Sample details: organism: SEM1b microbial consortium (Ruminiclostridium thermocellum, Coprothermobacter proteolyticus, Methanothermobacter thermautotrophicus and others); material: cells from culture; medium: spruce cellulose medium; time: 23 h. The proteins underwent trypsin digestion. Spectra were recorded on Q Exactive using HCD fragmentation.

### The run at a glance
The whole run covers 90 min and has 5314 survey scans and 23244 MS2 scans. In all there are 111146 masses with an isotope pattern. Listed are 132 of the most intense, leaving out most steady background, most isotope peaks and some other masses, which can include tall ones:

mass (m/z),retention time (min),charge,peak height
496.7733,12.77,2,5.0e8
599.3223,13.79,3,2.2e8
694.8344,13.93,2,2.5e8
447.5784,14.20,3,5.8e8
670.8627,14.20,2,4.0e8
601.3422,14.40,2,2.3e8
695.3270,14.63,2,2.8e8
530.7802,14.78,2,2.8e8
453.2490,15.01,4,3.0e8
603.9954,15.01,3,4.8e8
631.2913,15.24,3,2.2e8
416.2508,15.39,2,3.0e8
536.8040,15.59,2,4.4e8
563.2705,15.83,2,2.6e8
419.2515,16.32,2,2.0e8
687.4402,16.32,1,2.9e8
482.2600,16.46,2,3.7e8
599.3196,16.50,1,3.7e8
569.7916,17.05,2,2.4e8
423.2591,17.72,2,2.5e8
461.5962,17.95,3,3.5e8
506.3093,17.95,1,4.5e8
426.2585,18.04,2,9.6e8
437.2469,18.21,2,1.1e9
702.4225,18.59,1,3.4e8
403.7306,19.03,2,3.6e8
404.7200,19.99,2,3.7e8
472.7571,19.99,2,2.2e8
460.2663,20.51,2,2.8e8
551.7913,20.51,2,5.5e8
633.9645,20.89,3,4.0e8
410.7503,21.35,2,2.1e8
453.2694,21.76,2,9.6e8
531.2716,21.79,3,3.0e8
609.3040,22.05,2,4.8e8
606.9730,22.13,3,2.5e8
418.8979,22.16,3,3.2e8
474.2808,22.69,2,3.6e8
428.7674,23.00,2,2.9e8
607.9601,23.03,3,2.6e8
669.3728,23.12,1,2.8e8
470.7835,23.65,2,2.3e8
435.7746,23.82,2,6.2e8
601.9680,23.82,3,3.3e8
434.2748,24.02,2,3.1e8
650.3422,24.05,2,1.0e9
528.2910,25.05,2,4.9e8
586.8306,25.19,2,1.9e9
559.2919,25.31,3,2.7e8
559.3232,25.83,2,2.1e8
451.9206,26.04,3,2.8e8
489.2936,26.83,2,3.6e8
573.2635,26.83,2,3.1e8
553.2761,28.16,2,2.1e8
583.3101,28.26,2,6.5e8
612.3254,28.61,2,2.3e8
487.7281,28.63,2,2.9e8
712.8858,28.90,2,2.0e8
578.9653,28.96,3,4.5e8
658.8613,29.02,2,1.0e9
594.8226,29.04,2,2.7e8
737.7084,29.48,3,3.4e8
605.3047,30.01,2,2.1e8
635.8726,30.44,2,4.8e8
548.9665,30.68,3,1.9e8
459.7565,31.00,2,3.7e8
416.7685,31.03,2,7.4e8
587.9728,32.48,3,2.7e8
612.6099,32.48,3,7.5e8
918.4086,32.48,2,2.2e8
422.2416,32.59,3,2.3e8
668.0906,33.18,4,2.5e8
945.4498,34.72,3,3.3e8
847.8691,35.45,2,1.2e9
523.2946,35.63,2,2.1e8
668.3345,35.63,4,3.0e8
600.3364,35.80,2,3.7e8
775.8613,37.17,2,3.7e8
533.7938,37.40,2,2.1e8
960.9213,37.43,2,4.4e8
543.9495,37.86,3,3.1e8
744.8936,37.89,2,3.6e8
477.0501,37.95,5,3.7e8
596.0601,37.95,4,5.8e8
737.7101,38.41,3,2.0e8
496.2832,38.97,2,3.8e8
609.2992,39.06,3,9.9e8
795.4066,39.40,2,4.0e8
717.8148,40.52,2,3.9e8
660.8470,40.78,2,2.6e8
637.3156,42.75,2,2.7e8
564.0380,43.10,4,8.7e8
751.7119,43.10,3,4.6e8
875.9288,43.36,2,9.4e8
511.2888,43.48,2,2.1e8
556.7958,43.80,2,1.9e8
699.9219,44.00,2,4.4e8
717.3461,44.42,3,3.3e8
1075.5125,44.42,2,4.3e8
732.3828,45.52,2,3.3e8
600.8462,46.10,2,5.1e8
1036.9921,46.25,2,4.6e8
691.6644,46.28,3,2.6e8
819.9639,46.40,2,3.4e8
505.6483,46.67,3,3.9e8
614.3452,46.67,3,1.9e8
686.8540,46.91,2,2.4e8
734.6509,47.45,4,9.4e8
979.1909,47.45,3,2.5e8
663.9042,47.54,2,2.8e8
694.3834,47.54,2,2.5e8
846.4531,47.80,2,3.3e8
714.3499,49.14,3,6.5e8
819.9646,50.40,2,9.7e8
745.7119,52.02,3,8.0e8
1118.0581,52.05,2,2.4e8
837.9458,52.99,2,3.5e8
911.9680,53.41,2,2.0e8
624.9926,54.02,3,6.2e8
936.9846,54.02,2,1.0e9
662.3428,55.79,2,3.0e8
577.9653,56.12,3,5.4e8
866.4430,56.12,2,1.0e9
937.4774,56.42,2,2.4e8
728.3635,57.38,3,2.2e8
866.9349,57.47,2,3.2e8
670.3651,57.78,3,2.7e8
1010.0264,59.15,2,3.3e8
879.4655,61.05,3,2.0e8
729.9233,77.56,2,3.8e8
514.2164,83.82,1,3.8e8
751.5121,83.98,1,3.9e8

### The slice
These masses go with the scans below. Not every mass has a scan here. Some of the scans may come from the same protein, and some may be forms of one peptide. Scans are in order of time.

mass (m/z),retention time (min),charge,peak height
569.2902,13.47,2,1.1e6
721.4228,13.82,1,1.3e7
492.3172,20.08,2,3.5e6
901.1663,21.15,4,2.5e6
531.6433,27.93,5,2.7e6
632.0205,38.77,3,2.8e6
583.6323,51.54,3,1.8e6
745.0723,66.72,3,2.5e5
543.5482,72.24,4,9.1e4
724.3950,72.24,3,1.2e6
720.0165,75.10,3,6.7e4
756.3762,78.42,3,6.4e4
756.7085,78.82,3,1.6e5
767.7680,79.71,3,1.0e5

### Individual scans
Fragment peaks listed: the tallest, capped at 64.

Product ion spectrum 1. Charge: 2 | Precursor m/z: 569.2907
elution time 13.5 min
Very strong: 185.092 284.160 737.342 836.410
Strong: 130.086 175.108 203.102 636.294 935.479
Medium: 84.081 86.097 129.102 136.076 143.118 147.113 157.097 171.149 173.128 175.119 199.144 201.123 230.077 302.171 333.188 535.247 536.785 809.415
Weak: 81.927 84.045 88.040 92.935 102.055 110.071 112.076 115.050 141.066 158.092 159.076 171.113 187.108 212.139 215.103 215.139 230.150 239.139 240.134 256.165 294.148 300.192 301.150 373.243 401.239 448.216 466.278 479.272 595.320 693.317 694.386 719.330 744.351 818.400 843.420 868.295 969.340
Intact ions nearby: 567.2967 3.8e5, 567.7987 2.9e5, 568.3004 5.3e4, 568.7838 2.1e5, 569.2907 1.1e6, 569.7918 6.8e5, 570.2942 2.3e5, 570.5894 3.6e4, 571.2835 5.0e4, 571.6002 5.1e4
Assignments: imm(D) (88.04), int. SA-H2O (141.07), y1-NH3 (158.09), int. SA (159.08), int. VV-CO (171.15), int. TV-CO (173.13), a2 (175.11), y1 (175.12), b2-H2O (185.09), int. VV (199.14), int. TV (201.12), b2 (203.10), b3-H2O (284.16), int. TVV (300.19), b3 (302.17), y3 (333.19), a4 (373.24), b4 (401.24), y4 (448.22), y5 (535.25), y6 (636.29), y7-H2O (719.33), y7 (737.34), y8-H2O (818.40), y8 (836.41), y9 (935.48)
Peptide call: TTVVTTSDSAR (99%)

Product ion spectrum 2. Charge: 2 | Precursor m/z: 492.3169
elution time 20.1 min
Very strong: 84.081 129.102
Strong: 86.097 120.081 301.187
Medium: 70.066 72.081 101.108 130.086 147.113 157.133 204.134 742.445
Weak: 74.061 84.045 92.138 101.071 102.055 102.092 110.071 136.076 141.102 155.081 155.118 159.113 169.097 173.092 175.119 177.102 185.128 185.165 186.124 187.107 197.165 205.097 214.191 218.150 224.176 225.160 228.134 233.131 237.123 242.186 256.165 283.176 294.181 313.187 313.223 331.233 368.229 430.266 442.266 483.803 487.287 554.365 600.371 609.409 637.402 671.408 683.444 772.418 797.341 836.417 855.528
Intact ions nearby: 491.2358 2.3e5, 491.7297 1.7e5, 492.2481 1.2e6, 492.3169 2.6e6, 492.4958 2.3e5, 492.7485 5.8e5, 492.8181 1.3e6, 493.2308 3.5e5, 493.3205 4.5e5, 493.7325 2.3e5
Assignments: imm(P) (70.07), imm(V) (72.08), imm(E-H2O) (84.05), imm(K-NH3) (84.08), imm(L/I) (86.10), a1 (101.11), imm(E) (102.06), y1-H2O (129.10), y1-NH3 (130.09), y1 (147.11), int. AAL (256.17), prec-NH3^2+ (483.80), y5 (600.37), b6 (609.41), y8 (855.53)
Peptide call: KAALPKVEK (20%); else KALAPKVEK (10%); else KILVQPGTK (5%)

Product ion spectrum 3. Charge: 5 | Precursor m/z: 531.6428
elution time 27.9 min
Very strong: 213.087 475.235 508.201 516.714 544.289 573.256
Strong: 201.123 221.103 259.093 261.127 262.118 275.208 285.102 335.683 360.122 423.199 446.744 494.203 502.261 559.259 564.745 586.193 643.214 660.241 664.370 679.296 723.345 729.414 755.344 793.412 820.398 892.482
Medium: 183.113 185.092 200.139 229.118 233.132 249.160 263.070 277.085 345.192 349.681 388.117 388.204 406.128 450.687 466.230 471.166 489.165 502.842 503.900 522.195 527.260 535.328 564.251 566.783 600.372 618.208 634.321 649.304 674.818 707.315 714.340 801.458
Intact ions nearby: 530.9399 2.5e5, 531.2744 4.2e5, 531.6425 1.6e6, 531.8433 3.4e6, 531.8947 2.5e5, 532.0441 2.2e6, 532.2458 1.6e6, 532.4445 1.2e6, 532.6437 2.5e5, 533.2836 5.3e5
Assignments: none
Peptide call: not identified

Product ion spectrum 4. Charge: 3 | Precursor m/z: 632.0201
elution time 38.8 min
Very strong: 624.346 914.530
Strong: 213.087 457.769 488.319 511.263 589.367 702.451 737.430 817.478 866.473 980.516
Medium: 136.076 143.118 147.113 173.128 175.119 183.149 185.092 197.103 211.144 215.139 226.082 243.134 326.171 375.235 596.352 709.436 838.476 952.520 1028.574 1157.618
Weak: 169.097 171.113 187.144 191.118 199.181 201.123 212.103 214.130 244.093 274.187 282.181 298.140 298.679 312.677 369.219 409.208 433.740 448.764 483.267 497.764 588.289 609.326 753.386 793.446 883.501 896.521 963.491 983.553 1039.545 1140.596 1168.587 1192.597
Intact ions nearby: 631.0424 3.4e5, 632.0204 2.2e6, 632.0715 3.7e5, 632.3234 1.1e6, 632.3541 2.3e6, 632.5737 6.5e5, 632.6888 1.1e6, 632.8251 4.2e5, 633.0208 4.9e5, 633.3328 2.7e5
Assignments: int. PA (169.10), int. TV-CO (173.13), y1 (175.12), int. PD-CO (185.09), int. LT-CO (187.14), b2-NH3 (197.10), int. TV (201.12), int. NP (212.10), int. PD (213.09), b2 (214.13), int. LT (215.14), int. EN-H2O (226.08), int. EI (243.13), int. EN (244.09), y2 (274.19), int. PAE (298.14), b6^2+ (312.68), int. PDL (326.17), b7^2+ (369.22), y3 (375.24), b8^2+ (433.74), y8-H2O^2+ (448.76), y8^2+ (457.77), a5 (483.27), y4 (488.32), b5 (511.26), b11-NH3^2+ (588.29), y5 (589.37), a6 (596.35), b6 (624.35), y6 (702.45), a7 (709.44), b7 (737.43), y7 (817.48), a8 (838.48), b8 (866.47), y8-H2O (896.52), y8 (914.53), a9 (952.52), b9-NH3 (963.49), b9 (980.52), y9 (1028.57), y10-NH3 (1140.60), y10 (1157.62), b11 (1192.60)
Peptide call: GRPAEILENPDLTLTVR (50%); else GRPAEIIENPDLTLTVR (50%)
The sequence fits with Ile and with Leu.

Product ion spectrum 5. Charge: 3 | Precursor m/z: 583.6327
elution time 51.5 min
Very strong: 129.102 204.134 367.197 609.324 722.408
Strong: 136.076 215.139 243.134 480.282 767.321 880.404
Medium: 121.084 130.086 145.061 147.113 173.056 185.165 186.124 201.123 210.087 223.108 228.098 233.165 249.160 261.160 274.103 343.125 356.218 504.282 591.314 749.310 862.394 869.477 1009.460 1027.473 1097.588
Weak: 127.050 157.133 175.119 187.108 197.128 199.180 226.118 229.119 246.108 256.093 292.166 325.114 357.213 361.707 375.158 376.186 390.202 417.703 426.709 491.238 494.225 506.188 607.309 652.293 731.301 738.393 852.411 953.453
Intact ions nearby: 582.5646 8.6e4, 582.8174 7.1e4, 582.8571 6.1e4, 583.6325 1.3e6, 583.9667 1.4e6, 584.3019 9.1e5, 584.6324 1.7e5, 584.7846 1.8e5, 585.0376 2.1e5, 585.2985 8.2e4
Assignments: y1-H2O (129.10), y1-NH3 (130.09), imm(Y) (136.08), a2 (145.06), y1 (147.11), b2 (173.06), y2-H2O (186.12), y2-NH3 (187.11), int. DL-CO (201.12), y2 (204.13), int. LE-CO (215.14), int. DL (229.12), int. LF-CO (233.17), int. LE (243.13), a3 (246.11), b3-H2O (256.09), int. LF (261.16), b3 (274.10), int. YK (292.17), b4-H2O (343.13), int. LEL (356.22), int. KDL (357.21), y6^2+ (361.71), y3 (367.20), b7-H2O^2+ (375.16), int. DLF (376.19), int. FLE (390.20), y4 (480.28), int. SYKD (494.23), int. KDLF (504.28), b5-H2O (506.19), y5-H2O (591.31), y5 (609.32), b6 (652.29), y6 (722.41), y12^2+ (738.39), b7-H2O (749.31), b7 (767.32), a8 (852.41), b8-H2O (862.39), y7 (869.48), b8 (880.40), b9-H2O (1009.46), b9 (1027.47), y9 (1097.59)
Peptide call: DGTSYKDLFLELYGK (99%)

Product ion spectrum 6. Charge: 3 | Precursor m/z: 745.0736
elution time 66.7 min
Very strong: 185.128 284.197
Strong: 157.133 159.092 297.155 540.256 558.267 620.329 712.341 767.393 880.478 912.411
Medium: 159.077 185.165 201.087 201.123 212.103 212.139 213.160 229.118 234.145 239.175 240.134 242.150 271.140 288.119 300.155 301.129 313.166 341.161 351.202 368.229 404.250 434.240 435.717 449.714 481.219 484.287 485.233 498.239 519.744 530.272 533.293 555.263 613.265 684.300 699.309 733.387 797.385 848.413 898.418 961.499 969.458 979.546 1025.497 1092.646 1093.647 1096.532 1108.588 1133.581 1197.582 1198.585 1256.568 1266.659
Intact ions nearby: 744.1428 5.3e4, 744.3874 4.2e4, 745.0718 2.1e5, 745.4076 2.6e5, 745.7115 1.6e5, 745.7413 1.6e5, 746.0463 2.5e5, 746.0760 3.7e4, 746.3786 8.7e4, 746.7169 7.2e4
Assignments: a2 (157.13), b2 (185.13), int. AGI (242.15), int. GGGV (271.14), b3 (284.20), int. ALD (300.16), y3 (351.20), y4-CH4SO (434.24), y4 (498.24), y10-NH3^2+ (540.26), y5 (613.27), y6 (684.30), y7-CH4SO (733.39), y7 (797.39), y8-CH4SO (848.41), y8 (912.41), y9-CH4SO (961.50), y9 (1025.50), y10 (1096.53), y11-CH4SO (1133.58), y11 (1197.58), y11 13C (1198.59)
Peptide call: ALVIGGGVAGIQTALDLADM(ox)GFK (99%)
Looks chimeric with: HYASVPGWASAEVIFSEGLSK/3 at m/z 745.71, with y2 (234.15), b2 (301.13), y4 (404.25), y5 (533.29), b5 (558.27), y6 (620.33), b7 (712.34), y7 (767.39), y8 (880.48), b8 (898.42), b9 (969.46), y9 (979.55), y10 (1108.59), b12 (1256.57), y12 (1266.66)

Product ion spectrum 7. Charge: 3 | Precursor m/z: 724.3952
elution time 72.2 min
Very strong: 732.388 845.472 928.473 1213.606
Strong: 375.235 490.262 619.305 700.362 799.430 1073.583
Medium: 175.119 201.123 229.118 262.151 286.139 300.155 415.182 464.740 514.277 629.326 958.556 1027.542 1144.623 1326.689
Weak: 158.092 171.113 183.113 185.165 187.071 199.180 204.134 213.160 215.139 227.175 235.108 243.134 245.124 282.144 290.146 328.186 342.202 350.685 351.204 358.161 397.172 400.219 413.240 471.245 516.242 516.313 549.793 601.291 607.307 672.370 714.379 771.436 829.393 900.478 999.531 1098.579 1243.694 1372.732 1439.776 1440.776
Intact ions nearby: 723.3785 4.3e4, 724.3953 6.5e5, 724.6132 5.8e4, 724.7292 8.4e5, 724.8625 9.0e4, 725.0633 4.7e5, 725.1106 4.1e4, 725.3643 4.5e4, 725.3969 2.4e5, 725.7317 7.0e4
Assignments: y1-NH3 (158.09), int. AV (171.11), y1 (175.12), int. LS-H2O (183.11), int. AD (187.07), int. IL-CO (199.18), int. LS (201.12), int. EL-CO (215.14), int. IL (227.18), int. VE (229.12), int. EL (243.13), y2-NH3 (245.12), y2 (262.15), int. AVE-H2O (282.14), int. VAD (286.14), int. AVE (300.16), int. VEV (328.19), int. DIL (342.20), b6^2+ (350.69), int. LED (358.16), y3 (375.24), b7^2+ (400.22), int. ELAV (413.24), int. EVAD (415.18), b8^2+ (464.74), int. LLED (471.25), y4 (490.26), b9^2+ (514.28), b4 (516.24), b10^2+ (549.79), y5-H2O (601.29), b11^2+ (607.31), y5 (619.31), b5 (629.33), a6 (672.37), b6 (700.36), y6-H2O (714.38), y6 (732.39), a7 (771.44), b7 (799.43), y7 (845.47), a8 (900.48), b8 (928.47), y8 (958.56), b9 (1027.54), y9 (1073.58), b10 (1098.58), y10 (1144.62), b11 (1213.61), y11 (1243.69), b12 (1326.69), y12 (1372.73), b13 (1439.78), b13 13C (1440.78)
Peptide call: TREELAVEVADILLEDLSR (99%)

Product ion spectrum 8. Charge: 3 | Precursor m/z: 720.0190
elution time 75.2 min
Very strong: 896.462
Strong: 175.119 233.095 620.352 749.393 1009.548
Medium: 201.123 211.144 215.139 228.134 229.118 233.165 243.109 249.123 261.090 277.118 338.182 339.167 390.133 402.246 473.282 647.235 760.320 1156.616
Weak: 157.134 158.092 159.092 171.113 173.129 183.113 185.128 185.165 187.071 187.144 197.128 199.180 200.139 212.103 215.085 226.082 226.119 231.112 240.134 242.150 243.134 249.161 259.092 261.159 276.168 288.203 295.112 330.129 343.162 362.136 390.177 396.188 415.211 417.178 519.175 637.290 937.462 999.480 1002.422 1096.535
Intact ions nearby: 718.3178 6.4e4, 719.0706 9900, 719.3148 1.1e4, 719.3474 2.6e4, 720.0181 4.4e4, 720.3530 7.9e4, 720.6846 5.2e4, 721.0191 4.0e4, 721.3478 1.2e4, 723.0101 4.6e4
Assignments: y1-NH3 (158.09), int. GL (171.11), y1 (175.12), int. NL-CO (200.14), int. VE-CO (201.12), int. NL (228.13), int. VE (229.12), int. FL-CO (233.17), int. AGL (242.15), int. FE-CO (249.12), int. EE (259.09), int. FL (261.16), int. FE (277.12), y2 (288.20), int. EEA (330.13), y3 (402.25), y4 (473.28), y5 (620.35), y6 (749.39), y7 (896.46), b9 (1002.42), y8 (1009.55), y9 (1156.62)
Peptide call: C(cam)VEEAGLN(deam)QFLFEFANLR (65%); else C(cam)VEEAGLNQFLFEFANLR at M+1 (15%); else C(cam)VEEAGLNQ(deam)FLFEFANLR (10%)
The 1 Da shift has two readings: isotope or deamidation.

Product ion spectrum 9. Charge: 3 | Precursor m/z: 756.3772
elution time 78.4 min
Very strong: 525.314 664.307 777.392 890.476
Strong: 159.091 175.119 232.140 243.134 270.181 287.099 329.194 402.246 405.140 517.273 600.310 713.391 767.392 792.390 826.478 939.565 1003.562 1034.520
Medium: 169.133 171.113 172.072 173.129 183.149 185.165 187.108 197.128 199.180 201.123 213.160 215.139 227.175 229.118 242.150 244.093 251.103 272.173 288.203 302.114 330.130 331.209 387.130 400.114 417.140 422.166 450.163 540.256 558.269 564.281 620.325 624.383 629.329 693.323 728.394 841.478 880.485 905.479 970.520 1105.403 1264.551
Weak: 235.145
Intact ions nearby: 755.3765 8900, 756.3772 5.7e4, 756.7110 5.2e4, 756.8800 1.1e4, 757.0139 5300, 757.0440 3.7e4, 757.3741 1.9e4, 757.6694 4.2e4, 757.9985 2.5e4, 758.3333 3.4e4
Assignments: imm(W) (159.09), b2 (172.07), y1 (175.12), y2 (232.14), b3 (287.10), int. DDV (330.13), y3 (331.21), y4 (402.25), int. WDD (417.14), a4 (422.17), b4 (450.16), y5 (517.27), y6-CH4SO (600.31), y6 (664.31), y7-CH4SO (713.39), y7 (777.39), y8-CH4SO (826.48), y8 (890.48), y9-CH4SO (939.57), y9 (1003.56), b11 (1264.55)
Peptide call: GNDYVSLWDDVILLM(ox)DAVGR (99%)

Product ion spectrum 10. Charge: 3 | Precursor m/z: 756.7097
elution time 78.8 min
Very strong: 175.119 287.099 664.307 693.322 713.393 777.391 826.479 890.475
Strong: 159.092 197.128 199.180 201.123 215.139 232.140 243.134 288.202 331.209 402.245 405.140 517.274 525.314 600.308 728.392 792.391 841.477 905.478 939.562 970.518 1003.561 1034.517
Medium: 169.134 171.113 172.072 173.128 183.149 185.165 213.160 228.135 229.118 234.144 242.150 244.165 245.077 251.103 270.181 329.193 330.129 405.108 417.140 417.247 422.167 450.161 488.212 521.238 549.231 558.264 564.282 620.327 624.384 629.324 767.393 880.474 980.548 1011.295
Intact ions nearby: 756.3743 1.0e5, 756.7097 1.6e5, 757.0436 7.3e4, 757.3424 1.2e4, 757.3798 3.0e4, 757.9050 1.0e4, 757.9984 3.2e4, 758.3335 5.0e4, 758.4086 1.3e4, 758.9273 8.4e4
Assignments: imm(W) (159.09), b2 (172.07), y1 (175.12), int. AVG (228.14), y2 (232.14), b3 (287.10), int. DDV (330.13), y3 (331.21), y4 (402.25), int. WDD (417.14), a4 (422.17), b4 (450.16), y5 (517.27), a5 (521.24), b5 (549.23), y6-CH4SO (600.31), y6 (664.31), y7-CH4SO (713.39), y7 (777.39), y8-CH4SO (826.48), y8 (890.48), y9-CH4SO (939.56), y9 (1003.56)
Peptide call: GNDYVSLWDDVILLM(ox)DAVGR at M+1 (99%)

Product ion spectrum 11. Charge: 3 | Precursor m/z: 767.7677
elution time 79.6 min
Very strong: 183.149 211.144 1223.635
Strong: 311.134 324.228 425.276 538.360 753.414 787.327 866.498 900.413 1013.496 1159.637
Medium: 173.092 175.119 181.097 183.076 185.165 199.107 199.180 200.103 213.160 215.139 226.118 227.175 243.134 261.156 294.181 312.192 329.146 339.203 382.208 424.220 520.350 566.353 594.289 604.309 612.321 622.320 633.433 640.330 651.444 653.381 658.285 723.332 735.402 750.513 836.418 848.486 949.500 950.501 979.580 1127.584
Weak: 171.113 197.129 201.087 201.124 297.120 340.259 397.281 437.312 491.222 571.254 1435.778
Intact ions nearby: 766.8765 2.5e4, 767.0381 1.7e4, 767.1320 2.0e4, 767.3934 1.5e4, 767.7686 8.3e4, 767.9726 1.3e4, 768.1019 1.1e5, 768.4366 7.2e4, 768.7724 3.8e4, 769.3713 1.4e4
Assignments: int. PT-CO (171.11), a2 (173.09), int. PT-H2O (181.10), b2-H2O (183.08), int. PL-CO (183.15), int. LV-CO (185.17), int. VP (197.13), int. PT (199.11), int. IL-CO (199.18), int. AQ (200.10), b2 (201.09), int. PL (211.14), int. LV (213.16), int. TI (215.14), int. QP (226.12), int. IL (227.18), int. LE (243.13), y2 (261.16), int. PTI-H2O (294.18), b3-H2O (311.13), int. PTI (312.19), int. PLI (324.23), b3 (329.15), int. ILI (340.26), y3 (424.22), int. PTIL (425.28), int. PLIL (437.31), int. PTILI (538.36), int. PLILE (566.35), y4 (571.25), y5-CH4SO (594.29), y10^2+ (612.32), b6-H2O (622.32), b6 (640.33), int. PTILIL (651.44), y5 (658.29), y6-CH4SO (723.33), b7-H2O (735.40), b7 (753.41), y6 (787.33), y7-CH4SO (836.42), b8-H2O (848.49), b8 (866.50), y7 (900.41), y8-CH4SO (949.50), y8-CH4SO 13C (950.50), b9 (979.58), y8 (1013.50), y10-CH4SO (1159.64), y10 (1223.64), y12 (1435.78)
Peptide call: EAQPTILILVPLILESM(ox)YNK (99%)

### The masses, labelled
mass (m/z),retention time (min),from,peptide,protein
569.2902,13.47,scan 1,TTVVTTSDSAR,Carbon monoxide dehydrogenase (A3DJ71)
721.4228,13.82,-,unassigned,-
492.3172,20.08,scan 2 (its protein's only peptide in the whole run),KAALPKVEK (only a guess),"pnp, if the peptide is right (rests on one peptide)"
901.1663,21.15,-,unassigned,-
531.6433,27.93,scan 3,unassigned,-
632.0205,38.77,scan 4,GRPAEILENPDLTLTVR (I or L uncertain),hdrA
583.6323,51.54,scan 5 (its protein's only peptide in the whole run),DGTSYKDLFLELYGK,celS (rests on one peptide)
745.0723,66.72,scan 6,ALVIGGGVAGIQTALDLADM(ox)GFK,hdrA
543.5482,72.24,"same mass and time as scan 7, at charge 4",TREELAVEVADILLEDLSR,Carbon monoxide dehydrogenase (A3DJ71)
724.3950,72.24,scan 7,TREELAVEVADILLEDLSR,Carbon monoxide dehydrogenase (A3DJ71)
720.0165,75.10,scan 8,C(cam)VEEAGLN(deam)QFLFEFANLR (uncertain),hdrA
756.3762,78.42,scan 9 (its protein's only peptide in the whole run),GNDYVSLWDDVILLM(ox)DAVGR,GGDEF domain-containing protein (A3DH33) (rests on one peptide)
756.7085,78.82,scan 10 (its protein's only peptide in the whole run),GNDYVSLWDDVILLM(ox)DAVGR at M+1,GGDEF domain-containing protein (A3DH33) (rests on one peptide)
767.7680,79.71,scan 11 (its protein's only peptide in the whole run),EAQPTILILVPLILESM(ox)YNK,AMP-dependent synthetase and ligase (A3DET5) (rests on one peptide)

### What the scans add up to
- Scans 1 and 7: 2 peptides of Carbon monoxide dehydrogenase (Cthe_2801, A3DJ71, Acetivibrio thermocellus). These scans cover residues 179-197 and 393-403 of its 670 residues.
- Scans 4, 6 and 8: 3 peptides of H(2):CoB-CoM heterodisulfide,ferredoxin reductase subunit A (hdrA, O27434, Methanothermobacter thermautotrophicus). These scans cover residues 92-109, 155-177 and 464-480 of its 659 residues.